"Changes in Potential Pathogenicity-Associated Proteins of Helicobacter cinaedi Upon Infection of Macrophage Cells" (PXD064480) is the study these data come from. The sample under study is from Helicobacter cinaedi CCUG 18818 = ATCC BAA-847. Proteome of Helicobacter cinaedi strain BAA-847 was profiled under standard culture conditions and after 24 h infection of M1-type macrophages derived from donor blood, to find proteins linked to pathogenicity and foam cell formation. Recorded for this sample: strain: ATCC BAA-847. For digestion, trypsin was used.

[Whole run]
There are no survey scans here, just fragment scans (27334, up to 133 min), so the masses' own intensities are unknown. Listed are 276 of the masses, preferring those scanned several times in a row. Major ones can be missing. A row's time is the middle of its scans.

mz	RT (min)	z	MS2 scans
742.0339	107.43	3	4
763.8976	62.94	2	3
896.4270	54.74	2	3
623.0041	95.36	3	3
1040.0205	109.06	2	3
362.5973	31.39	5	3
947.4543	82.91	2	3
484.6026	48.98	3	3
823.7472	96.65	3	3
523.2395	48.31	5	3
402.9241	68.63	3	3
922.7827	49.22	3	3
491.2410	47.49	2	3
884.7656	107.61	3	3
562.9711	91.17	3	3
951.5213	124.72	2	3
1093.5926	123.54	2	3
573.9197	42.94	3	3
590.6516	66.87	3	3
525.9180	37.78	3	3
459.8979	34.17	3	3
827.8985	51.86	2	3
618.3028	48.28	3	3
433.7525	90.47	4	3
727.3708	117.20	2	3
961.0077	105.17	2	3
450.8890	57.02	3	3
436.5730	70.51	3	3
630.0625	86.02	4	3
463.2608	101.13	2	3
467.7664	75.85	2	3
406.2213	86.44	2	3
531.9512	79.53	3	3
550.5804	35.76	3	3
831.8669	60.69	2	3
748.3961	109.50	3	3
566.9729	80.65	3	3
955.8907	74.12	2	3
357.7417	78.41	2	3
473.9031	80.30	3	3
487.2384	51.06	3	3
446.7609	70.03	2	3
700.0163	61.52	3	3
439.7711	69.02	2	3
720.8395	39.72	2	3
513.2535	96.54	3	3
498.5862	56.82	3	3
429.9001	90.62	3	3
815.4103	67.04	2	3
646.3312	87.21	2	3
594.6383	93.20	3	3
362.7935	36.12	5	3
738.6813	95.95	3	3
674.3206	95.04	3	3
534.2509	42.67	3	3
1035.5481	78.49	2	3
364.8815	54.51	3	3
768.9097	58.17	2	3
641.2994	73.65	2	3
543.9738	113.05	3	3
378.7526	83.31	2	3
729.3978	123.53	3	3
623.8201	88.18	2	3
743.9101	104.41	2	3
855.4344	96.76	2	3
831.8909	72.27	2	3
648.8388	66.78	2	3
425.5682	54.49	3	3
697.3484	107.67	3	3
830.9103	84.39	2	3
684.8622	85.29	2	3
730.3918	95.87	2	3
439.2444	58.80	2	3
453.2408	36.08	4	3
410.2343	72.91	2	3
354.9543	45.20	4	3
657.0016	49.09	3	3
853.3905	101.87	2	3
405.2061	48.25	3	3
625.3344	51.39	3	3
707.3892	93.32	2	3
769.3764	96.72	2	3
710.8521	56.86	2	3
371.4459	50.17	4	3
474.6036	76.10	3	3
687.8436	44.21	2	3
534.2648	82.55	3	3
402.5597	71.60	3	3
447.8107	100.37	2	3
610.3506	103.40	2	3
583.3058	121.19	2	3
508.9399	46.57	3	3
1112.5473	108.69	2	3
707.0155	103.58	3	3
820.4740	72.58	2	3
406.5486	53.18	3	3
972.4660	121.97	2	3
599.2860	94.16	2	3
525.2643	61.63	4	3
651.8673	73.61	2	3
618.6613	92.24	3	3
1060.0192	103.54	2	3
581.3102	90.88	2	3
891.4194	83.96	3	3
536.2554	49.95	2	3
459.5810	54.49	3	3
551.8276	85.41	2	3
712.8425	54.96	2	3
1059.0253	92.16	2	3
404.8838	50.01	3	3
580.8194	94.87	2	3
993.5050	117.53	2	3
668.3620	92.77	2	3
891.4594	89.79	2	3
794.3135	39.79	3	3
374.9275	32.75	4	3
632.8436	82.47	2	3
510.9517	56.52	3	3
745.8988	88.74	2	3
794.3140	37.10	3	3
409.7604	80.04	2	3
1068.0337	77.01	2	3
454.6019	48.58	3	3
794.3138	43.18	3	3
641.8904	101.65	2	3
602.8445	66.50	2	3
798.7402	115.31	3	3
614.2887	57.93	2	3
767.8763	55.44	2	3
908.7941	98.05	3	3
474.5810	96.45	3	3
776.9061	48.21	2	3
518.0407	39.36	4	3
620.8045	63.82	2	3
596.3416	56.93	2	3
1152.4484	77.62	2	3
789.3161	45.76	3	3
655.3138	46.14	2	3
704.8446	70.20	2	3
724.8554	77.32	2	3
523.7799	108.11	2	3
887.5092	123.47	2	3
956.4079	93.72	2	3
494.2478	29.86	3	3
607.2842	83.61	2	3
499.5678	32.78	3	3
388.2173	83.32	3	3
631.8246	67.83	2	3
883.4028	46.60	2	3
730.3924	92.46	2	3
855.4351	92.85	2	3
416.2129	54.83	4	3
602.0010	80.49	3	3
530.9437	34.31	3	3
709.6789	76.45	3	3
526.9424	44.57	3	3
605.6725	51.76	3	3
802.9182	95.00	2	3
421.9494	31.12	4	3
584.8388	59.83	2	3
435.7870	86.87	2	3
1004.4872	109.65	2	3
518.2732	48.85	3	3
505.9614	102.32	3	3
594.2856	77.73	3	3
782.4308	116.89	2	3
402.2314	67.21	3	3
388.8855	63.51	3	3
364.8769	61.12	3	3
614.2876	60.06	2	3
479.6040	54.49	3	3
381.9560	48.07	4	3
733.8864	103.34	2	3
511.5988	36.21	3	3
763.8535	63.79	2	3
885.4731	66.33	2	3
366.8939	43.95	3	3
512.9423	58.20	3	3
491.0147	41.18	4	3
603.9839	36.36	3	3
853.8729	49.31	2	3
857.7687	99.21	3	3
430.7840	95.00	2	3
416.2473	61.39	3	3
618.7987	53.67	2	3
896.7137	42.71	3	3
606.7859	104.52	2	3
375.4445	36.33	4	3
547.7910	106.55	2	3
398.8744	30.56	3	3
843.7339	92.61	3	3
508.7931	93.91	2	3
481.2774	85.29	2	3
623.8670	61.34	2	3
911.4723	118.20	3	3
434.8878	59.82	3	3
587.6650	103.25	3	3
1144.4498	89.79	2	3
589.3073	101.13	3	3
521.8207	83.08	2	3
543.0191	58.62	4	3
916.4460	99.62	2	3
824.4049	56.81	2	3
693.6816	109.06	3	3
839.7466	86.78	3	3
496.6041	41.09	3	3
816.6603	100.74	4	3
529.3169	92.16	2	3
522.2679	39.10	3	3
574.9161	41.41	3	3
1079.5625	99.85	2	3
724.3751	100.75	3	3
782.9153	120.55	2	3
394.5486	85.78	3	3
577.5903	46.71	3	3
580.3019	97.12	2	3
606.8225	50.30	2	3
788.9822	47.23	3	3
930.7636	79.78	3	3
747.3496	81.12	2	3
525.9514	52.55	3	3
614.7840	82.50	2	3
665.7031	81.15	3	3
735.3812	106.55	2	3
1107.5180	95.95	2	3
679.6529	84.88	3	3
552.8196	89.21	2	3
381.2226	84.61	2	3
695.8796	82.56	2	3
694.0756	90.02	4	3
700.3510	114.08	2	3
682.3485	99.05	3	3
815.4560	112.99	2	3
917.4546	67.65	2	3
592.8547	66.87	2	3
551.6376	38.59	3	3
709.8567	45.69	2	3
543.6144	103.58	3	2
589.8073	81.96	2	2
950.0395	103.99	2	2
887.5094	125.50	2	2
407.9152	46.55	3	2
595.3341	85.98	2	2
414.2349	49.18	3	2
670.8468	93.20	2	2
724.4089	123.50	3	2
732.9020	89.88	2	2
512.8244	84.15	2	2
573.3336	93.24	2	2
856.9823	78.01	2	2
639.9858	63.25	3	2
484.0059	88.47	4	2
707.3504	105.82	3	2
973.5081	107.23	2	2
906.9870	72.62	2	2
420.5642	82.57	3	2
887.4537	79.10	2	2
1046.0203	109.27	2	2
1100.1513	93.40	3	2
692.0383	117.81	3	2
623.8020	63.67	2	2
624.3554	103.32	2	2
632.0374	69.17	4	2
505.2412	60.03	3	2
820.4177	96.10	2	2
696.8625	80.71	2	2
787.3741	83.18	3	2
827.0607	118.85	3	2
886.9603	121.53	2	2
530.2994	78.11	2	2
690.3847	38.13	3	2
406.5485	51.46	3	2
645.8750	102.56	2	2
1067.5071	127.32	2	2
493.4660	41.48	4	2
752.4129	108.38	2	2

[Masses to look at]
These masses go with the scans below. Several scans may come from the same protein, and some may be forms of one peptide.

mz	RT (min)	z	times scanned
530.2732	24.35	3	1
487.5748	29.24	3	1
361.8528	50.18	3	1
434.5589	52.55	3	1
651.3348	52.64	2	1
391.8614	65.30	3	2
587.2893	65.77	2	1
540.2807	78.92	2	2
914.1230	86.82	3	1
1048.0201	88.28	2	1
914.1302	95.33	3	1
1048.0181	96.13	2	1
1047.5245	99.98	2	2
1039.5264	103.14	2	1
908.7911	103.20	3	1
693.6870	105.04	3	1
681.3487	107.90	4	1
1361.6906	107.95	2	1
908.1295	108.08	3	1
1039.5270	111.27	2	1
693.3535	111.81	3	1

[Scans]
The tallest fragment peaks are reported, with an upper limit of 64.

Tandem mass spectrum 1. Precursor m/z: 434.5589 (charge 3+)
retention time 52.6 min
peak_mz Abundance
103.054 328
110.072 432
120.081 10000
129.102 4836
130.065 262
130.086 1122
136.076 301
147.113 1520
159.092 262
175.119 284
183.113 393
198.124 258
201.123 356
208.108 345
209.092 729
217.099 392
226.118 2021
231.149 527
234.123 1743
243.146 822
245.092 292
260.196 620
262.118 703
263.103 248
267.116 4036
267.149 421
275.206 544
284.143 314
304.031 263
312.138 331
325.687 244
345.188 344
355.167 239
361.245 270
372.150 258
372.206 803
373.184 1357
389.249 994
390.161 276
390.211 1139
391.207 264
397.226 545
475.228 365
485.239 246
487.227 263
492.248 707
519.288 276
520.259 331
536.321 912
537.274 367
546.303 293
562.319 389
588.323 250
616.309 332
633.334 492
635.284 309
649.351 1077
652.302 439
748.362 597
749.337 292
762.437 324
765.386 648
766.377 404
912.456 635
Sequence: KNFFDNFNKK
P(correct): 99%
From: YceI-like domain protein (HCBAA847_2166, A0AAI8MQV1)
Peak labels:
147.113  y1
275.206  y2
389.249  y3
536.321  y4
325.687  y5++
765.386  y6
912.456  y7
243.146  b2
390.211  b3
537.274  b4
652.302  b5
129.102  y1-H2O
130.086  y1-NH3
519.288  y4-NH3
633.334  y5-NH3
748.362  y6-NH3
226.118  b2-NH3
372.206  b3-H2O
373.184  b3-NH3
520.259  b4-NH3
635.284  b5-NH3
749.337  b6-NH3
234.123  NF-CO internal
262.118  NF internal
263.103  FD internal
120.081  immonium F

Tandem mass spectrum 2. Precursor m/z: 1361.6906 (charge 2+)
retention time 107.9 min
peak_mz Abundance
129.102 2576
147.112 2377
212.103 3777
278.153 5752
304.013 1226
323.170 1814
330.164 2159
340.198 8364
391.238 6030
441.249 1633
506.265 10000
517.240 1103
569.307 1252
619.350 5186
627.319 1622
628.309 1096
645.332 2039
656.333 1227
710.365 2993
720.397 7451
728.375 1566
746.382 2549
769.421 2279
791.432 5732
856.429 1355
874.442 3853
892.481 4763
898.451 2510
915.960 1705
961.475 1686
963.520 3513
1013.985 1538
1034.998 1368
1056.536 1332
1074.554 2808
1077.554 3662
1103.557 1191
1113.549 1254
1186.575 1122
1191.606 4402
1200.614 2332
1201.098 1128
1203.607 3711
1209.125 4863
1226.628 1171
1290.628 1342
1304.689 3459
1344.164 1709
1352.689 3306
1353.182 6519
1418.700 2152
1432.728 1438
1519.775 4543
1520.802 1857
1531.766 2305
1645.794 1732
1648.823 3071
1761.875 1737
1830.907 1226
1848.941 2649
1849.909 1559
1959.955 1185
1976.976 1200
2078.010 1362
Sequence: FGTPNKTQSLESQLNNATATIDIMK
P(correct): 99%
From: YceI-like domain protein (HCBAA847_2166, A0AAI8MQV1)
Peak labels:
147.112  y1
278.153  y2
391.238  y3
506.265  y4
619.350  y5
720.397  y6
791.432  y7
892.481  y8
963.520  y9
1077.554  y10
1191.606  y11
1304.689  y12
1432.728  y13
1519.775  y14
1648.823  y15
1761.875  y16
1848.941  y17
1976.976  y18
2078.010  y19
1103.557  y20++
1209.125  y22++
517.240  b5
645.332  b6
746.382  b7
874.442  b8
961.475  b9
1074.554  b10
1203.607  b11
1290.628  b12
1418.700  b13
1531.766  b14
1645.794  b15
1830.907  b17
915.960  b17++
129.102  y1-H2O
1959.955  y18-NH3
1200.614  y22-NH3++
627.319  b6-H2O
628.309  b6-NH3
728.375  b7-H2O
856.429  b8-H2O
1056.536  b10-H2O
1186.575  b11-NH3
1352.689  precursor-H2O++
1353.182  precursor-NH3++
212.103  PN internal
330.164  SLE internal
340.198  PNK internal
441.249  TPNK internal
569.307  PNKTQ internal
656.333  PNKTQS internal

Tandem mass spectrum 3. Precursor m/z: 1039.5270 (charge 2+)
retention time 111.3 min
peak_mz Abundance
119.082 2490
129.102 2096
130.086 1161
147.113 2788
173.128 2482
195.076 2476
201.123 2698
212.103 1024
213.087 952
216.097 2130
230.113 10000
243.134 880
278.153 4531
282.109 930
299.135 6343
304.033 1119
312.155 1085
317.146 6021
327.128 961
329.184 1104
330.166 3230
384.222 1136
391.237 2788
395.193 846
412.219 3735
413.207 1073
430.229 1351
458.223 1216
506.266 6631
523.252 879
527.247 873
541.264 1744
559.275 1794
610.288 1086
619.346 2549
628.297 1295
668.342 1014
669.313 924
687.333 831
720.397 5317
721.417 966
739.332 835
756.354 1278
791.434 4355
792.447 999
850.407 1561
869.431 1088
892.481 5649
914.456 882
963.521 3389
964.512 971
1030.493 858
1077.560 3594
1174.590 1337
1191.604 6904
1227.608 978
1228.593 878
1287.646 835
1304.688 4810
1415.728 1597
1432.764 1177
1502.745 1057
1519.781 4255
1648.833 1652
Against scan 2, this peptide measures about 644.33 Da lighter. Shared peaks include scan 2's y7, y8, y9, y10, y11, y12, y14 and y15. Shifted by that mass: scan 2's b8 to 230.113 (b2 here), b9 to 317.146 (b3 here), b10 to 430.229 (b4 here), b11 to 559.275 (b5 here).
Sequence: TQSLESQLNNATATIDIMK
P(correct): 99%
From: YceI-like domain protein (HCBAA847_2166, A0AAI8MQV1)
Peak labels:
147.113  y1
278.153  y2
391.237  y3
506.266  y4
619.346  y5
720.397  y6
791.434  y7
892.481  y8
963.521  y9
1077.560  y10
1191.604  y11
1304.688  y12
1519.781  y14
1648.833  y15
230.113  b2
317.146  b3
430.229  b4
559.275  b5
129.102  y1-H2O
130.086  y1-NH3
1415.728  y13-NH3
1502.745  y14-NH3
212.103  b2-H2O
213.087  b2-NH3
299.135  b3-H2O
412.219  b4-H2O
413.207  b4-NH3
541.264  b5-H2O
628.297  b6-H2O
756.354  b7-H2O
869.431  b8-H2O
173.128  SL-CO internal
201.123  SL internal
216.097  QS internal
243.134  LE internal
312.155  SLE-H2O internal
329.184  QSL internal
330.166  SLE internal
458.223  QSLE internal

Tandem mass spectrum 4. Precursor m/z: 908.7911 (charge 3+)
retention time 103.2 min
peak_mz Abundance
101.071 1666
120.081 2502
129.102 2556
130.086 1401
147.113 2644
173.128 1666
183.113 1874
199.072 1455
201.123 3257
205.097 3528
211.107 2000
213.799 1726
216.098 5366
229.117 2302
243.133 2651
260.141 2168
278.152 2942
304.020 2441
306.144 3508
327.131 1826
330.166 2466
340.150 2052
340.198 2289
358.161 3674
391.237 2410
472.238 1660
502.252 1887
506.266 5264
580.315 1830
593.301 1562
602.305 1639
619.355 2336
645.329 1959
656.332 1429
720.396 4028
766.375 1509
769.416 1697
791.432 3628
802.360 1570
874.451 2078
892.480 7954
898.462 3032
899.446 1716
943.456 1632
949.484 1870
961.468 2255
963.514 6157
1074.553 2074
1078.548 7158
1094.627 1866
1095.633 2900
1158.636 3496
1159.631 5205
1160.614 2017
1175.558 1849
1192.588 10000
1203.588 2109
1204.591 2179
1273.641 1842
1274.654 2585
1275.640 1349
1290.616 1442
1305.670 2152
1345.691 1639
Sequence: FGTPNKTQSLESQLNN(+0.98)ATATIDIMK at M+1
P(correct): 90%
From: YceI-like domain protein (HCBAA847_2166, A0AAI8MQV1)
Peak labels:
147.113  y1
278.152  y2
391.237  y3
506.266  y4
619.355  y5
720.396  y6
791.432  y7
892.480  y8
963.514  y9
1078.548  y10
1192.588  y11
1305.670  y12
205.097  b2
306.144  b3
645.329  b6
874.451  b8
961.468  b9
1074.553  b10
1203.588  b11
602.305  b11++
1290.616  b12
129.102  y1-H2O
130.086  y1-NH3
260.141  y2-H2O
1175.558  y11-NH3
943.456  b9-H2O
472.238  b9-H2O++
593.301  b11-H2O++
173.128  SL-CO internal
183.113  SL-H2O internal
201.123  SL internal
216.098  QS internal
229.117  ID internal
243.133  LE internal
330.166  SLE internal
340.198  PNK internal
656.332  PNKTQS internal
101.071  immonium Q
120.081  immonium F
1204.591  b11 isotope

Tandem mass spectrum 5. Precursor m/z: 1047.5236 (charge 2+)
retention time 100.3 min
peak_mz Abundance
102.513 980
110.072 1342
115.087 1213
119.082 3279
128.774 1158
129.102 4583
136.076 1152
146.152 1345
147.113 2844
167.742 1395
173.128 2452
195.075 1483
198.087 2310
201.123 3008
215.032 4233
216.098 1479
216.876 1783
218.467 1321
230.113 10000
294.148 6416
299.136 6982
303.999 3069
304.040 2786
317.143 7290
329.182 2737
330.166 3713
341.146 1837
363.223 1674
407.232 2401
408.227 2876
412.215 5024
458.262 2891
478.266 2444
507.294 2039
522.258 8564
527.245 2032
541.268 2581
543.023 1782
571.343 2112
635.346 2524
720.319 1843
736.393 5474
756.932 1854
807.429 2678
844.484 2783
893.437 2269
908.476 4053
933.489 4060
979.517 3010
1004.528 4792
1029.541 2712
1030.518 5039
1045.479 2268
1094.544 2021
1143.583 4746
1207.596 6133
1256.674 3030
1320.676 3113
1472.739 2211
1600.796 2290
Relative to scan 3, this peptide measures about 15.99 Da heavier. The peaks in common include scan 3's b2, b3 and y1. Shifted by that mass: that scan's y2 to 294.148, y3 to 407.232, y4 to 522.258, y5 to 635.346, y6 to 736.393.
Sequence: TQSLESQLNNATATIDIM(+15.99)K
P(correct): 99%
From: YceI-like domain protein (HCBAA847_2166, A0AAI8MQV1)
Peak labels:
147.113  y1
294.148  y2
407.232  y3
522.258  y4
635.346  y5
736.393  y6
807.429  y7
908.476  y8
979.517  y9
1207.596  y11
1320.676  y12
230.113  b2
317.143  b3
129.102  y1-H2O
458.262  y4-CH4SO
571.343  y5-CH4SO
299.136  b3-H2O
412.215  b4-H2O
541.268  b5-H2O
173.128  SL-CO internal
198.087  QS-H2O internal
201.123  SL internal
216.098  QS internal
329.182  QSL internal
330.166  SLE internal

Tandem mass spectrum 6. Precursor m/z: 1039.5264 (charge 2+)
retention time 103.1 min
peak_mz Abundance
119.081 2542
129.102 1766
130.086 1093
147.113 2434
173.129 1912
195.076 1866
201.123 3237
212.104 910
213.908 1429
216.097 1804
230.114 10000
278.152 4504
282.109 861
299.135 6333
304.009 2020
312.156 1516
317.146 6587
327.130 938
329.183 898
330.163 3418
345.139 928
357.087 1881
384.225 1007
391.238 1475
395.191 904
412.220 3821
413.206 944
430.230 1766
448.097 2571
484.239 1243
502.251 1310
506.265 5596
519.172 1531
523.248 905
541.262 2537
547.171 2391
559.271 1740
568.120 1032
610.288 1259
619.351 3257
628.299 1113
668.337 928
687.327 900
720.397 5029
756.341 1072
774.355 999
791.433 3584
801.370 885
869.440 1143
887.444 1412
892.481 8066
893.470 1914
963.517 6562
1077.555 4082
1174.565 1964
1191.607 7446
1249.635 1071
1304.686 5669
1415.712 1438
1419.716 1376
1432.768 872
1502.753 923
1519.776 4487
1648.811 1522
The same precursor as scan 3, but 8 min earlier. Shared peaks include that scan's y7, y8, y9, y10, y11, y12, y14 and y15.
Sequence: TQSLESQLNNATATIDIMK
P(correct): 99%
From: YceI-like domain protein (HCBAA847_2166, A0AAI8MQV1)
Peak labels:
147.113  y1
278.152  y2
391.238  y3
506.265  y4
619.351  y5
720.397  y6
791.433  y7
892.481  y8
963.517  y9
1077.555  y10
1191.607  y11
1304.686  y12
1519.776  y14
1648.811  y15
230.114  b2
317.146  b3
430.230  b4
559.271  b5
774.355  b7
887.444  b8
129.102  y1-H2O
130.086  y1-NH3
1174.565  y11-NH3
1415.712  y13-NH3
1502.753  y14-NH3
212.104  b2-H2O
299.135  b3-H2O
412.220  b4-H2O
413.206  b4-NH3
541.262  b5-H2O
628.299  b6-H2O
869.440  b8-H2O
173.129  SL-CO internal
201.123  SL internal
216.097  QS internal
312.156  SLE-H2O internal
327.130  ESQ-H2O internal
329.183  QSL internal
330.163  SLE internal
345.139  ESQ internal

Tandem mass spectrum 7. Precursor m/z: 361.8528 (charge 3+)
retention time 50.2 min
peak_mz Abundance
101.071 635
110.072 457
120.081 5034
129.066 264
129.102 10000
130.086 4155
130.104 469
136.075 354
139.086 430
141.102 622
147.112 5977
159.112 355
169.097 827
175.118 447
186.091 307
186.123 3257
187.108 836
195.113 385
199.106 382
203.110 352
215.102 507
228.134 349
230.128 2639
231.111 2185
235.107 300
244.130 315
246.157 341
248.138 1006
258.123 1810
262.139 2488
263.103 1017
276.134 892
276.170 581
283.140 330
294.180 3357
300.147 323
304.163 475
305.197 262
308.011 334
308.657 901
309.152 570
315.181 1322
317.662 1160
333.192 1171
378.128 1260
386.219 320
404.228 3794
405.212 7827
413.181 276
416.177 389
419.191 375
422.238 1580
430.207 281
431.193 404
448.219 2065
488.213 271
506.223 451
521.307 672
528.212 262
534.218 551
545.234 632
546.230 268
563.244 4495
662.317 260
Sequence: GKFDDVQFK
P(correct): 99%
From: YceI-like domain protein (HCBAA847_2166, A0AAI8MQV1)
Peak labels:
147.112  y1
294.180  y2
422.238  y3
521.307  y4
300.147  y7+++
186.123  b2
333.192  b3
448.219  b4
563.244  b5
662.317  b6
129.102  y1-H2O
130.086  y1-NH3
276.170  y2-H2O
404.228  y3-H2O
405.212  y3-NH3
203.110  y3-NH3++
169.097  b2-NH3
315.181  b3-H2O
430.207  b4-H2O
431.193  b4-NH3
545.234  b5-H2O
305.197  a3
187.108  DV-CO internal
215.102  DV internal
228.134  VQ internal
235.107  FD-CO internal
248.138  QF-CO internal
263.103  FD internal
276.134  QF internal
378.128  FDD internal
506.223  KFDD internal
101.071  immonium Q
120.081  immonium F
130.104  y1-H2O isotope

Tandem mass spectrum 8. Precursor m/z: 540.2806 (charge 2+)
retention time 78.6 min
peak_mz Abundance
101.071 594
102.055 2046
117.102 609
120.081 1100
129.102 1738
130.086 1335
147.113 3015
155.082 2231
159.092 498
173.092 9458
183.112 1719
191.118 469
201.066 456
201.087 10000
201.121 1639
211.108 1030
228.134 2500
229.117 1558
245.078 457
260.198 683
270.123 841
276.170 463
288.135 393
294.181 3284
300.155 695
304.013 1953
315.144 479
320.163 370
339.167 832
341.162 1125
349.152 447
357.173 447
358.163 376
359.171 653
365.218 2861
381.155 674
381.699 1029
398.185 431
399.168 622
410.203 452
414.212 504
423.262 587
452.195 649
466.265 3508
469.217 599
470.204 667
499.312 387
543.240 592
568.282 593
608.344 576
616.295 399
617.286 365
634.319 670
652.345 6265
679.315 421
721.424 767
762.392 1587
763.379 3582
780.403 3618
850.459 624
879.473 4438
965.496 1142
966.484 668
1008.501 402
Sequence: AEVQWTAFK
P(correct): 99%
From: YceI-like domain protein (HCBAA847_2166, A0AAI8MQV1)
Peak labels:
147.113  y1
294.181  y2
365.218  y3
466.265  y4
652.345  y5
780.403  y6
879.473  y7
201.087  b2
300.155  b3
129.102  y1-H2O
130.086  y1-NH3
276.170  y2-H2O
762.392  y6-H2O
763.379  y6-NH3
381.699  y6-H2O++
410.203  b4-H2O
173.092  a2
228.134  VQ internal
270.123  WT-H2O internal
288.135  WT internal
315.144  QW internal
320.163  TAF internal
341.162  WTA-H2O internal
359.171  WTA internal
414.212  VQW internal
101.071  immonium Q
102.055  immonium E
120.081  immonium F
159.092  immonium W
Likely also present: LDELNAYIK (2+, m/z 539.79): b2 229.117, y2 260.198, b3 358.163, y3 423.262, y6 721.424, y8 965.496

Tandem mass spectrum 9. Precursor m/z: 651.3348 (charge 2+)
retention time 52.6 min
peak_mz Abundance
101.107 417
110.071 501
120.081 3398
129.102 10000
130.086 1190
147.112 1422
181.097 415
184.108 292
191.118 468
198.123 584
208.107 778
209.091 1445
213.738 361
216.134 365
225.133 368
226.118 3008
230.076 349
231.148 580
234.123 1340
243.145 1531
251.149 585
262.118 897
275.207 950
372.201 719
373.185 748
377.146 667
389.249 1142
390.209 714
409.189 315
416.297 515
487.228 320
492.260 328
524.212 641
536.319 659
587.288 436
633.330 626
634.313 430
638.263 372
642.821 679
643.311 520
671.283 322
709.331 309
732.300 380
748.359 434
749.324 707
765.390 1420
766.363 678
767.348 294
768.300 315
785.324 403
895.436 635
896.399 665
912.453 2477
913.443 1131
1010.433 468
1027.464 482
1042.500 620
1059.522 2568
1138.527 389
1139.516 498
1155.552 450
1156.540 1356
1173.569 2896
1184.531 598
The same neutral mass as scan 1, in a different charge state and at about the same time. Shared peaks include scan 1's b2, b3, y1, y2, y3, y4, y6 and y7.
Sequence: KNFFDNFNKK
P(correct): 99%
From: YceI-like domain protein (HCBAA847_2166, A0AAI8MQV1)
Peak labels:
147.112  y1
275.207  y2
389.249  y3
536.319  y4
765.390  y6
912.453  y7
1059.522  y8
1173.569  y9
587.288  y9++
243.145  b2
390.209  b3
766.363  b6
1027.464  b8
1155.552  b9
129.102  y1-H2O
130.086  y1-NH3
633.330  y5-NH3
748.359  y6-NH3
895.436  y7-NH3
1042.500  y8-NH3
1156.540  y9-NH3
225.133  b2-H2O
226.118  b2-NH3
372.201  b3-H2O
373.185  b3-NH3
749.324  b6-NH3
896.399  b7-NH3
1010.433  b8-NH3
1138.527  b9-NH3
101.107  a1
642.821  precursor-NH3++
230.076  DN internal
234.123  NF-CO internal
262.118  NF internal
377.146  FDN internal
409.189  NFF internal
524.212  NFFD internal
120.081  immonium F

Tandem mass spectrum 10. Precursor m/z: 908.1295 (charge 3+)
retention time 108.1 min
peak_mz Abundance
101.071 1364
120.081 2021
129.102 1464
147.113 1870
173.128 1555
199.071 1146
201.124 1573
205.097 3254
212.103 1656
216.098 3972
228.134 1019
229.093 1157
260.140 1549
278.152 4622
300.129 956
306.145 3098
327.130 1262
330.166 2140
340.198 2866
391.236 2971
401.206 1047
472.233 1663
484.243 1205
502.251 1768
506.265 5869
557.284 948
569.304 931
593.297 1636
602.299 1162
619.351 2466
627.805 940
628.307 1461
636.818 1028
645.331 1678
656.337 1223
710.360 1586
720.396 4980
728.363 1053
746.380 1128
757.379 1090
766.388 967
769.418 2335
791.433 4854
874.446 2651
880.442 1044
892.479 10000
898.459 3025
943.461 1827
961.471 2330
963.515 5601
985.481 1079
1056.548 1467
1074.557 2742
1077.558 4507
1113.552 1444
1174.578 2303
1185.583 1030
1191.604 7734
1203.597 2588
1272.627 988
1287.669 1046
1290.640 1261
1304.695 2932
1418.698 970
Same neutral mass as scan 2, at another charge and at about the same time. Recurring here: that scan's y5, y6, y7, y8, y9, y10, y11 and y12.
Sequence: FGTPNKTQSLESQLNNATATIDIMK
P(correct): 99%
From: YceI-like domain protein (HCBAA847_2166, A0AAI8MQV1)
Peak labels:
147.113  y1
278.152  y2
391.236  y3
506.265  y4
619.351  y5
720.396  y6
791.433  y7
892.479  y8
963.515  y9
1077.558  y10
1191.604  y11
1304.695  y12
205.097  b2
306.145  b3
645.331  b6
746.380  b7
874.446  b8
961.471  b9
1074.557  b10
1203.597  b11
602.299  b11++
1290.640  b12
1418.698  b13
766.388  b14++
880.442  b16++
129.102  y1-H2O
260.140  y2-H2O
1174.578  y11-NH3
1287.669  y12-NH3
628.307  b6-NH3
728.363  b7-H2O
943.461  b9-H2O
472.233  b9-H2O++
1056.548  b10-H2O
1185.583  b11-H2O
593.297  b11-H2O++
1272.627  b12-H2O
636.818  b12-H2O++
757.379  b14-H2O++
173.128  SL-CO internal
201.124  SL internal
212.103  PN internal
216.098  QS internal
228.134  LN internal
229.093  NN internal
300.129  NNA internal
330.166  SLE internal
340.198  PNK internal
569.304  PNKTQ internal
656.337  PNKTQS internal
101.071  immonium Q
120.081  immonium F

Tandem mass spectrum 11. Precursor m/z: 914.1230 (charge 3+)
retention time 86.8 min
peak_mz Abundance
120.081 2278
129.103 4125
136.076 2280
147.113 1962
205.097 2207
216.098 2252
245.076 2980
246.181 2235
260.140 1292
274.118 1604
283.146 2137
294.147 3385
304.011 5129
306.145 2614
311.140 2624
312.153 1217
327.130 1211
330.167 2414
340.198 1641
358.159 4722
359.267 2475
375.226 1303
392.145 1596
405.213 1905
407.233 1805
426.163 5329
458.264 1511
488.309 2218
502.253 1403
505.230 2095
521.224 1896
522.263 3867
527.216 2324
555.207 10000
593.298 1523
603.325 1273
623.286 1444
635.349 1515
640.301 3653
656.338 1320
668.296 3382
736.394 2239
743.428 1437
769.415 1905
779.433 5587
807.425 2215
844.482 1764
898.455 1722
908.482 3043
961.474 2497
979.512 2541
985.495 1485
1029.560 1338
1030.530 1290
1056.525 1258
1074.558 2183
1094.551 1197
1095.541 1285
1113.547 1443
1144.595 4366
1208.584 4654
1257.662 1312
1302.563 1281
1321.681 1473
Sequence: FGTPNKTQSLESQLNN(+0.98)ATATIDIM(+15.99)K at M+1
P(correct): 85%
From: YceI-like domain protein (HCBAA847_2166, A0AAI8MQV1)
Peak labels:
147.113  y1
294.147  y2
407.233  y3
522.263  y4
635.349  y5
736.394  y6
807.425  y7
908.482  y8
979.512  y9
1094.551  y10
1208.584  y11
1321.681  y12
205.097  b2
306.145  b3
961.474  b9
1074.558  b10
129.103  y1-H2O
458.264  y4-CH4SO
505.230  y4-NH3
743.428  y7-CH4SO
844.482  y8-CH4SO
1257.662  y12-CH4SO
593.298  b11-H2O++
330.167  SLE internal
340.198  PNK internal
656.338  PNKTQS internal
120.081  immonium F

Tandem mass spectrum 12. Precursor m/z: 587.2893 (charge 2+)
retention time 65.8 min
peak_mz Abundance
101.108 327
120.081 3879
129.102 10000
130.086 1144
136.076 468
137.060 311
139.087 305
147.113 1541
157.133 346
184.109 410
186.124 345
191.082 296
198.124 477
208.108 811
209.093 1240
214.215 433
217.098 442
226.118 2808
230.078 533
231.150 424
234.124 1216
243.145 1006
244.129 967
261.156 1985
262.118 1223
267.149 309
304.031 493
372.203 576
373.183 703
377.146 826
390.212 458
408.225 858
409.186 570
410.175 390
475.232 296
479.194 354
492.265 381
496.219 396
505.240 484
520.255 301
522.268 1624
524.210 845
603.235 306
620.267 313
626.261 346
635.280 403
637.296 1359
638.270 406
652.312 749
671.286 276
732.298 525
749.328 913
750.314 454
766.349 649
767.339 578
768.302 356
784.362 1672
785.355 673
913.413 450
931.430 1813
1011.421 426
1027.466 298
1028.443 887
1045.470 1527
Against scan 1, this peptide measures about 128.09 Da lighter. Recurring here: scan 1's b2, b3, b5 and y1. Shifted by that mass: scan 1's y3 to 261.156 (y2 here), y4 to 408.225 (y3 here), y6 to 637.296 (y5 here), y7 to 784.362 (y6 here).
Sequence: KNFFDNFNK
P(correct): 99%
From: YceI-like domain protein (HCBAA847_2166, A0AAI8MQV1)
Peak labels:
147.113  y1
261.156  y2
408.225  y3
522.268  y4
637.296  y5
784.362  y6
931.430  y7
1045.470  y8
243.145  b2
390.212  b3
652.312  b5
766.349  b6
913.413  b7
1027.466  b8
129.102  y1-H2O
130.086  y1-NH3
244.129  y2-NH3
505.240  y4-NH3
620.267  y5-NH3
767.339  y6-NH3
1028.443  y8-NH3
226.118  b2-NH3
372.203  b3-H2O
373.183  b3-NH3
520.255  b4-NH3
635.280  b5-NH3
749.328  b6-NH3
101.108  a1
230.078  DN internal
234.124  NF-CO internal
262.118  NF internal
377.146  FDN internal
409.186  NFF internal
410.175  FFD internal
120.081  immonium F

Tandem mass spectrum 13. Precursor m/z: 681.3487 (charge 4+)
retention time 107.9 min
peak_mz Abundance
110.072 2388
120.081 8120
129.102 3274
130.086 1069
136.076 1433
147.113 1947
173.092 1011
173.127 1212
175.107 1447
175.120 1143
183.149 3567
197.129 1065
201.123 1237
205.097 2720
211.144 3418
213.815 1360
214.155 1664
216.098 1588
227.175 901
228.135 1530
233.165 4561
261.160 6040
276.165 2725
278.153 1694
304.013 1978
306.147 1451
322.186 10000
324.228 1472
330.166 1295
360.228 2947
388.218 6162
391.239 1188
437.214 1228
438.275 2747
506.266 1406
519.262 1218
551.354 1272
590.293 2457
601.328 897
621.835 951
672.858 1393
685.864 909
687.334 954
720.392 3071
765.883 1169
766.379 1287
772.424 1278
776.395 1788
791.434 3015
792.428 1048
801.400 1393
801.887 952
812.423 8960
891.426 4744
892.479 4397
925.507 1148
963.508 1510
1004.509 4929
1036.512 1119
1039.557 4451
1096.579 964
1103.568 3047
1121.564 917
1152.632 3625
Same neutral mass as scan 2, in a different charge state and at about the same time. Shared peaks include scan 2's y2, y3, y4, y6, y7, y8, y9 and y20++.
Sequence: FGTPNKTQSLESQLNNATATIDIMK
P(correct): 99%
From: YceI-like domain protein (HCBAA847_2166, A0AAI8MQV1)
Peak labels:
147.113  y1
278.153  y2
391.239  y3
506.266  y4
720.392  y6
791.434  y7
892.479  y8
963.508  y9
1103.568  y20++
205.097  b2
306.147  b3
766.379  b14++
129.102  y1-H2O
130.086  y1-NH3
601.328  y5-H2O
330.166  SLE internal
120.081  immonium F

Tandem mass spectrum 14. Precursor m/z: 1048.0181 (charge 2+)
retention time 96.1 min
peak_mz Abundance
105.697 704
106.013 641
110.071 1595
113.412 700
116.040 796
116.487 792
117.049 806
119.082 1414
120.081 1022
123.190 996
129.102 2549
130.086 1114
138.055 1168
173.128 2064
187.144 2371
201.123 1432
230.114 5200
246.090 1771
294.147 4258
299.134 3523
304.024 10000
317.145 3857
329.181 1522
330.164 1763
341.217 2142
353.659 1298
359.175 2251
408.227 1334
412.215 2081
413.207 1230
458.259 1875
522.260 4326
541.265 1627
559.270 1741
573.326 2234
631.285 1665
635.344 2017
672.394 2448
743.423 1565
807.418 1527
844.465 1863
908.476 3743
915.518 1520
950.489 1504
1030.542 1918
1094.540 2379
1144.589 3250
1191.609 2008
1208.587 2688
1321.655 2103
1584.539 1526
Against scan 5, this peptide measures about 0.99 Da heavier. Recurring here: scan 5's b2, b3, y2, y4, y5, y7 and y8. Shifted by that mass: scan 5's y11 to 1208.587, y12 to 1321.655.
Sequence: TQSLESQLNN(+0.98)ATATIDIM(+15.99)K
P(correct): 90%
Other contenders: TQSLESQLN(+0.98)NATATIDIM(+15.99)K, probability 5%
The peaks do not settle the modification site.
From: YceI-like domain protein (HCBAA847_2166, A0AAI8MQV1)
Peak labels, assuming the first:
294.147  y2
522.260  y4
635.344  y5
807.418  y7
908.476  y8
1094.540  y10
1208.587  y11
1321.655  y12
230.114  b2
317.145  b3
559.270  b5
129.102  y1-H2O
130.086  y1-NH3
458.259  y4-CH4SO
672.394  y6-CH4SO
915.518  y9-CH4SO
1030.542  y10-CH4SO
1144.589  y11-CH4SO
299.134  b3-H2O
412.215  b4-H2O
413.207  b4-NH3
541.265  b5-H2O
173.128  SL-CO internal
201.123  SL internal
329.181  QSL internal
330.164  SLE internal

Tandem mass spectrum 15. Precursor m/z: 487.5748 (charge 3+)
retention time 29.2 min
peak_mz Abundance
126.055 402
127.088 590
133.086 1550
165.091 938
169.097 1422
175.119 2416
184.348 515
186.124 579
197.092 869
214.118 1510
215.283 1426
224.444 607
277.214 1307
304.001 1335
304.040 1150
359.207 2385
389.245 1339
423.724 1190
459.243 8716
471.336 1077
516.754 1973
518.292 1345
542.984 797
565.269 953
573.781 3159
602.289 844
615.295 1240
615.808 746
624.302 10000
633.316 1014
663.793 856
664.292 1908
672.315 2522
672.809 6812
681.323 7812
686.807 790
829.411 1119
Sequence: VNTNDAGRDETLR
P(correct): 99%
From: YceI-like domain protein (HCBAA847_2166, A0AAI8MQV1)
Peak labels:
175.119  y1
518.292  y4
633.316  y5
423.724  y7++
459.243  y8++
516.754  y9++
573.781  y10++
624.302  y11++
681.323  y12++
214.118  b2
829.411  y7-NH3
565.269  y10-NH3++
615.295  y11-H2O++
672.315  y12-H2O++
672.809  y12-NH3++
197.092  b2-NH3
186.124  a2

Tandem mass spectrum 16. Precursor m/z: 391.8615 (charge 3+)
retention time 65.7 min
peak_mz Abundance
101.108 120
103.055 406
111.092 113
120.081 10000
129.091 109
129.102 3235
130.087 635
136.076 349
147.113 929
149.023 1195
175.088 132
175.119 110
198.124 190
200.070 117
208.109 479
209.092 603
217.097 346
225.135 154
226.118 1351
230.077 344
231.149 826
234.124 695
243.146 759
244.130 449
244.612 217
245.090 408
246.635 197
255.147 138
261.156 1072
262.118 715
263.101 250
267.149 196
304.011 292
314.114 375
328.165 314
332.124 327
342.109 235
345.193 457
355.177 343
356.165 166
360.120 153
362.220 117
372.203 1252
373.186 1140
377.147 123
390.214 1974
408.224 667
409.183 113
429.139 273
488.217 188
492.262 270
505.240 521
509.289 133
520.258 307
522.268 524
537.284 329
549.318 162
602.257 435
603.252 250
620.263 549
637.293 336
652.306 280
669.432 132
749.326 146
Same neutral mass as scan 12, in a different charge state and at about the same time. The peaks in common include that scan's b2, b3, b5, y1, y2, y3, y4 and y5.
Sequence: KNFFDNFNK
P(correct): 99%
From: YceI-like domain protein (HCBAA847_2166, A0AAI8MQV1)
Peak labels:
147.113  y1
261.156  y2
408.224  y3
522.268  y4
637.293  y5
243.146  b2
390.214  b3
537.284  b4
652.306  b5
129.102  y1-H2O
130.087  y1-NH3
244.130  y2-NH3
505.240  y4-NH3
620.263  y5-NH3
225.135  b2-H2O
226.118  b2-NH3
372.203  b3-H2O
373.186  b3-NH3
520.258  b4-NH3
749.326  b6-NH3
101.108  a1
362.220  a3
509.289  a4
230.077  DN internal
234.124  NF-CO internal
262.118  NF internal
263.101  FD internal
377.147  FDN internal
120.081  immonium F

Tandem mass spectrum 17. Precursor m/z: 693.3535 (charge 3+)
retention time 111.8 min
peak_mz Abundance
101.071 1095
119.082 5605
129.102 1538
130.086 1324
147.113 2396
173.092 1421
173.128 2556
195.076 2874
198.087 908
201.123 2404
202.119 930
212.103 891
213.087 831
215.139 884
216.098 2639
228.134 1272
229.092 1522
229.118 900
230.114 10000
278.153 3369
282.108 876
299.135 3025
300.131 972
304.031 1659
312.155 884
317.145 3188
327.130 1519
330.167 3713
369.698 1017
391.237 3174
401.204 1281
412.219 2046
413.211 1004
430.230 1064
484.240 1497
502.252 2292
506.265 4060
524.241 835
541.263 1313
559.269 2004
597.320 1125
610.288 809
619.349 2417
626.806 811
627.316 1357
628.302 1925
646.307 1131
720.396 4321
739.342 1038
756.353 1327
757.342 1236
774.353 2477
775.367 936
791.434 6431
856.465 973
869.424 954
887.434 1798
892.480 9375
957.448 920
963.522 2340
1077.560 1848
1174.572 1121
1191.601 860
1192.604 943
Same neutral mass as scan 6, at another charge, but 9 min later. The peaks in common include scan 6's y4, y5, y6, y7, y8, y9, y10 and y11.
Sequence: TQSLESQLNNATATIDIMK
P(correct): 99%
From: YceI-like domain protein (HCBAA847_2166, A0AAI8MQV1)
Peak labels:
147.113  y1
278.153  y2
391.237  y3
506.265  y4
619.349  y5
720.396  y6
791.434  y7
892.480  y8
963.522  y9
1077.560  y10
1191.601  y11
230.114  b2
317.145  b3
430.230  b4
559.269  b5
646.307  b6
129.102  y1-H2O
130.086  y1-NH3
1174.572  y11-NH3
212.103  b2-H2O
213.087  b2-NH3
299.135  b3-H2O
412.219  b4-H2O
541.263  b5-H2O
756.353  b7-H2O
757.342  b7-NH3
202.119  a2
173.092  AT internal
173.128  SL-CO internal
198.087  QS-H2O internal
201.123  SL internal
215.139  TI internal
216.098  QS internal
228.134  LN internal
229.092  NN internal
229.118  ID internal
300.131  NNA internal
312.155  SLE-H2O internal
330.167  SLE internal
401.204  ATID internal
101.071  immonium Q
1192.604  y11 isotope

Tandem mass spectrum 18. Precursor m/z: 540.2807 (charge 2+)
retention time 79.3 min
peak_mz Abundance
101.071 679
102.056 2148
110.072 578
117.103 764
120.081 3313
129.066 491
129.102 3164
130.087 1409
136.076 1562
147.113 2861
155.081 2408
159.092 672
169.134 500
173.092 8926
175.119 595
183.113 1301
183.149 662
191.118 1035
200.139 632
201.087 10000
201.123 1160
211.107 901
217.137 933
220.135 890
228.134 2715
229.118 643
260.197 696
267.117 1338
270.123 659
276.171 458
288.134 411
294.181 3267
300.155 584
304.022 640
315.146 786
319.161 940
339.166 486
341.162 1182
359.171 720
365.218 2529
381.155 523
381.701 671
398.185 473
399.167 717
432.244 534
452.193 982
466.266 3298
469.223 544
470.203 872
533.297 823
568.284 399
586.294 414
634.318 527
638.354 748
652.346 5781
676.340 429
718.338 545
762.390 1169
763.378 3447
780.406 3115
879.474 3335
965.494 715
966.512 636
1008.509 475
The same precursor as scan 8. Recurring here: that scan's b3, y1, y2, y3, y4, y5, y6 and y7.
Sequence: AEVQWTAFK
P(correct): 99%
From: YceI-like domain protein (HCBAA847_2166, A0AAI8MQV1)
Peak labels:
147.113  y1
294.181  y2
365.218  y3
466.266  y4
652.346  y5
780.406  y6
879.474  y7
1008.509  y8
201.087  b2
300.155  b3
129.102  y1-H2O
130.087  y1-NH3
276.171  y2-H2O
762.390  y6-H2O
763.378  y6-NH3
381.701  y6-H2O++
173.092  a2
200.139  VQ-CO internal
201.123  EV-CO internal
211.107  EV-H2O internal
228.134  VQ internal
229.118  EV internal
270.123  WT-H2O internal
288.134  WT internal
315.146  QW internal
341.162  WTA-H2O internal
359.171  WTA internal
101.071  immonium Q
102.056  immonium E
120.081  immonium F
159.092  immonium W

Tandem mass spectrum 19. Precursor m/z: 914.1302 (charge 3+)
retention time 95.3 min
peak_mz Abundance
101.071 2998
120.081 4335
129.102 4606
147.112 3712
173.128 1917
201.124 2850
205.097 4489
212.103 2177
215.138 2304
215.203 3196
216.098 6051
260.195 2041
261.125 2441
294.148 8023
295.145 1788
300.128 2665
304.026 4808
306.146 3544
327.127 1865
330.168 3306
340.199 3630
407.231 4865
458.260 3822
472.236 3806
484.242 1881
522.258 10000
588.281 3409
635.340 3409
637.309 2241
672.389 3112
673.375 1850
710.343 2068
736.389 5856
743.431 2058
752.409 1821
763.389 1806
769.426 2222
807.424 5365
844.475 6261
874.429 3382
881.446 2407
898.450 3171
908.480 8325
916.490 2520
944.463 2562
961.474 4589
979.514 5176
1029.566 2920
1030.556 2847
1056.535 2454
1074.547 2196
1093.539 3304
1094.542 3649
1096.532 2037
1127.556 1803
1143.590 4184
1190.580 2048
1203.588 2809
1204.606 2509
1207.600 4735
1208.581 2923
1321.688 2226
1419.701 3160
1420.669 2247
Sequence: FGTPNKTQSLESQLNNATATIDIM(+15.99)K at M+2
P(correct): 98%
From: YceI-like domain protein (HCBAA847_2166, A0AAI8MQV1)
Peak labels:
147.112  y1
294.148  y2
407.231  y3
522.258  y4
635.340  y5
736.389  y6
807.424  y7
908.480  y8
979.514  y9
1093.539  y10
1207.600  y11
205.097  b2
306.146  b3
874.429  b8
961.474  b9
1074.547  b10
1203.588  b11
129.102  y1-H2O
458.260  y4-CH4SO
672.389  y6-CH4SO
743.431  y7-CH4SO
844.475  y8-CH4SO
1190.580  y11-NH3
944.463  b9-NH3
472.236  b9-H2O++
1056.535  b10-H2O
637.309  b12-NH3++
173.128  SL-CO internal
201.124  SL internal
212.103  PN internal
215.138  TI internal
216.098  QS internal
261.125  IM(+15.99) internal
300.128  NNA internal
330.168  SLE internal
340.199  PNK internal
101.071  immonium Q
120.081  immonium F
1094.542  y10 isotope

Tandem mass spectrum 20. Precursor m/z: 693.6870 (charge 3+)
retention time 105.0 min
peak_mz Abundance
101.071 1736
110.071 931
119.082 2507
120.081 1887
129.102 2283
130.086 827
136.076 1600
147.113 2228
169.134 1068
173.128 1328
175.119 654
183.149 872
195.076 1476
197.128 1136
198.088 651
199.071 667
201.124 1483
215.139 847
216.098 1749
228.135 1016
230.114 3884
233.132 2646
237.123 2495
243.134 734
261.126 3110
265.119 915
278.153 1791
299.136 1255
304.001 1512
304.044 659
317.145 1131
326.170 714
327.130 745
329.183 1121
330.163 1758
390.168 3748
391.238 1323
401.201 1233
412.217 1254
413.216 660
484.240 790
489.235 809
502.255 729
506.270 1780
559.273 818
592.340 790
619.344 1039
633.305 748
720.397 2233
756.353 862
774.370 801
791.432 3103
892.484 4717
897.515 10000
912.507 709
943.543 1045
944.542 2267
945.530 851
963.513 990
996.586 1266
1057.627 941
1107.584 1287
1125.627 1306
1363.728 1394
Sequence: TQSLESQLNNATATIDIMK at M+1
P(correct): 98%
From: YceI-like domain protein (HCBAA847_2166, A0AAI8MQV1)
Peak labels:
147.113  y1
278.153  y2
391.238  y3
506.270  y4
619.344  y5
720.397  y6
791.432  y7
892.484  y8
963.513  y9
230.114  b2
317.145  b3
559.273  b5
774.370  b7
129.102  y1-H2O
130.086  y1-NH3
261.126  y2-NH3
489.235  y4-NH3
299.136  b3-H2O
412.217  b4-H2O
756.353  b7-H2O
329.183  QSL internal
401.201  ATID internal
413.216  LNNA internal
101.071  immonium Q

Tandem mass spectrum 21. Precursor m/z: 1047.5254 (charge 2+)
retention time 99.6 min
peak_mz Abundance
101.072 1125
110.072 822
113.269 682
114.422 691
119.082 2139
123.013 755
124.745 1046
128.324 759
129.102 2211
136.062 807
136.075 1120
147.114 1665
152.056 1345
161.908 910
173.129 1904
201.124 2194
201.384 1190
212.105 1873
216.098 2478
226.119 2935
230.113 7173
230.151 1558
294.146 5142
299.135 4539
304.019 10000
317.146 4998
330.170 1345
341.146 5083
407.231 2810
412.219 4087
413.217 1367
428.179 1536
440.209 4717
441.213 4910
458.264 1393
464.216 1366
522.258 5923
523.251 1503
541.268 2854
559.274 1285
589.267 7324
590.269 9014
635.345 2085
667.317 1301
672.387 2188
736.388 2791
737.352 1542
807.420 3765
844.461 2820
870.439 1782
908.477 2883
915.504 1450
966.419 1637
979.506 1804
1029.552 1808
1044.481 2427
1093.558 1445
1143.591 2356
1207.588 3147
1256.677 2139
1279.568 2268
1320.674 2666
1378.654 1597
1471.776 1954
The same precursor as scan 5. Shared peaks include scan 5's y4, y5, y6, y7, y8, y9, y11 and y12.
Sequence: TQSLESQLNNATATIDIM(+15.99)K
P(correct): 99%
From: YceI-like domain protein (HCBAA847_2166, A0AAI8MQV1)
Peak labels:
147.114  y1
294.146  y2
407.231  y3
522.258  y4
635.345  y5
736.388  y6
807.420  y7
908.477  y8
979.506  y9
1093.558  y10
1207.588  y11
1320.674  y12
230.113  b2
317.146  b3
559.274  b5
129.102  y1-H2O
230.151  y2-CH4SO
672.387  y6-CH4SO
1029.552  y10-CH4SO
1143.591  y11-CH4SO
1256.677  y12-CH4SO
1471.776  y14-CH4SO
212.105  b2-H2O
299.135  b3-H2O
412.219  b4-H2O
541.268  b5-H2O
101.072  immonium Q

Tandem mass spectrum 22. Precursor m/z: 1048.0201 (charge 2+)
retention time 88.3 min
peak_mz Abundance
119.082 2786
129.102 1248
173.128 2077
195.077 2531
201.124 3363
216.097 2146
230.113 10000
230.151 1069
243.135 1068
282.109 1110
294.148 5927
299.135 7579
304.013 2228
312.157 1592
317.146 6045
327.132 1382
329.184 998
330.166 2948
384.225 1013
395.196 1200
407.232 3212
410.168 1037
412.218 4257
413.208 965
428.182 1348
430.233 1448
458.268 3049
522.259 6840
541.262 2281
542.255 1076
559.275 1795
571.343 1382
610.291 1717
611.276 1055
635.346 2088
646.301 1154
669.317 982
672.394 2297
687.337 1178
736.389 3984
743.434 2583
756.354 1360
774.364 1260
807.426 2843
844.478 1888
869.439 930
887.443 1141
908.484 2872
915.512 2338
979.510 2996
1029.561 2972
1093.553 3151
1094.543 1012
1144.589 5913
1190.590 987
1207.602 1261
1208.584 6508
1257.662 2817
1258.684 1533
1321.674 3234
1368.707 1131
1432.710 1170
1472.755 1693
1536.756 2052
The same precursor as scan 14, but 8 min earlier. A modification may sit on another residue here, which would move the fragments between the two sites. Shared peaks include scan 14's b5, y2, y4, y5, y7, y8, y11 and y12.
Sequence: TQSLESQLN(+0.98)NATATIDIM(+15.99)K
P(correct): 55%
Other contenders: TQSLESQLNN(+0.98)ATATIDIM(+15.99)K, probability 40%
The peaks do not settle the modification site.
From: YceI-like domain protein (HCBAA847_2166, A0AAI8MQV1)
Peak labels, assuming the first:
294.148  y2
407.232  y3
522.259  y4
635.346  y5
736.389  y6
807.426  y7
908.484  y8
979.510  y9
1093.553  y10
1208.584  y11
1321.674  y12
1536.756  y14
230.113  b2
317.146  b3
430.233  b4
559.275  b5
646.301  b6
774.364  b7
887.443  b8
129.102  y1-H2O
230.151  y2-CH4SO
571.343  y5-CH4SO
672.394  y6-CH4SO
743.434  y7-CH4SO
844.478  y8-CH4SO
915.512  y9-CH4SO
1029.561  y10-CH4SO
1144.589  y11-CH4SO
1190.590  y11-H2O
1257.662  y12-CH4SO
1432.710  y13-NH3
1472.755  y14-CH4SO
299.135  b3-H2O
412.218  b4-H2O
413.208  b4-NH3
541.262  b5-H2O
542.255  b5-NH3
756.354  b7-H2O
869.439  b8-H2O
173.128  SL-CO internal
201.124  SL internal
216.097  QS internal
243.135  LE internal
312.157  SLE-H2O internal
329.184  QSL internal
330.166  SLE internal

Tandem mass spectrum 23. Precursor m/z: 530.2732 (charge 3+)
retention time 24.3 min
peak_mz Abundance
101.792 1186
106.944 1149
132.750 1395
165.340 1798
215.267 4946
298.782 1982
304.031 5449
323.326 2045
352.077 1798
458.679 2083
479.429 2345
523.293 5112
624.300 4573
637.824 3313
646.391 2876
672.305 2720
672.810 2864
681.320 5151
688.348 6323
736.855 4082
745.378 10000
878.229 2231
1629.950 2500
Relative to scan 15, the neutral mass is about 128.10 Da heavier. Moved by the same mass, divided by the ion's charge: that scan's y4 to 646.391 (y5 here), y8++ to 523.293 (y9++ here), y10++ to 637.824 (y11++ here), y11++ to 688.348 (y12++ here), y12++ to 745.378 (y13++ here).
Sequence: VNTNDAGRDETLRK
P(correct): 90%
From: YceI-like domain protein (HCBAA847_2166, A0AAI8MQV1)
Peak labels:
646.391  y5
523.293  y9++
637.824  y11++
688.348  y12++
745.378  y13++
672.305  b7
736.855  y13-NH3++

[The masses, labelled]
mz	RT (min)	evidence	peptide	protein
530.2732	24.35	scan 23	VNTNDAGRDETLRK	YceI-like domain protein (A0AAI8MQV1)
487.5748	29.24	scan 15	VNTNDAGRDETLR	YceI-like domain protein (A0AAI8MQV1)
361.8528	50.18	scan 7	GKFDDVQFK	YceI-like domain protein (A0AAI8MQV1)
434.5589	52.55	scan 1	KNFFDNFNKK	YceI-like domain protein (A0AAI8MQV1)
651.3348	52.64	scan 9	KNFFDNFNKK	YceI-like domain protein (A0AAI8MQV1)
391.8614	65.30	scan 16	KNFFDNFNK	YceI-like domain protein (A0AAI8MQV1)
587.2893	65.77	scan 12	KNFFDNFNK	YceI-like domain protein (A0AAI8MQV1)
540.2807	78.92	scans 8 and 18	AEVQWTAFK	YceI-like domain protein (A0AAI8MQV1)
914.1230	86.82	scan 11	FGTPNKTQSLESQLNN(+0.98)ATATIDIM(+15.99)K at M+1	YceI-like domain protein (A0AAI8MQV1)
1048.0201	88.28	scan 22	TQSLESQLN(+0.98)NATATIDIM(+15.99)K (site uncertain)	YceI-like domain protein (A0AAI8MQV1)
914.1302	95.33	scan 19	FGTPNKTQSLESQLNNATATIDIM(+15.99)K at M+2	YceI-like domain protein (A0AAI8MQV1)
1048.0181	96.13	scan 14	TQSLESQLNN(+0.98)ATATIDIM(+15.99)K (site uncertain)	YceI-like domain protein (A0AAI8MQV1)
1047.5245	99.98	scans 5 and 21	TQSLESQLNNATATIDIM(+15.99)K	YceI-like domain protein (A0AAI8MQV1)
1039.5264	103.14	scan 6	TQSLESQLNNATATIDIMK	YceI-like domain protein (A0AAI8MQV1)
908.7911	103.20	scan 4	FGTPNKTQSLESQLNN(+0.98)ATATIDIMK at M+1	YceI-like domain protein (A0AAI8MQV1)
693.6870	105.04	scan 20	TQSLESQLNNATATIDIMK at M+1	YceI-like domain protein (A0AAI8MQV1)
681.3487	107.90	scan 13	FGTPNKTQSLESQLNNATATIDIMK	YceI-like domain protein (A0AAI8MQV1)
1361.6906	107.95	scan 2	FGTPNKTQSLESQLNNATATIDIMK	YceI-like domain protein (A0AAI8MQV1)
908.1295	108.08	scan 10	FGTPNKTQSLESQLNNATATIDIMK	YceI-like domain protein (A0AAI8MQV1)
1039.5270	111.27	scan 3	TQSLESQLNNATATIDIMK	YceI-like domain protein (A0AAI8MQV1)
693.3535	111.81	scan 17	TQSLESQLNNATATIDIMK	YceI-like domain protein (A0AAI8MQV1)

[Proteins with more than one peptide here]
- Scans 1, 2, 3, 4, 5, 6, 7, 8, 9, 10, 11, 12, 13, 14, 15, 16, 17, 18, 19, 20, 21, 22 and 23: 8 peptides of YceI-like domain protein (HCBAA847_2166, A0AAI8MQV1). These scans cover residues 25-33 and 42-98 of its 186 residues.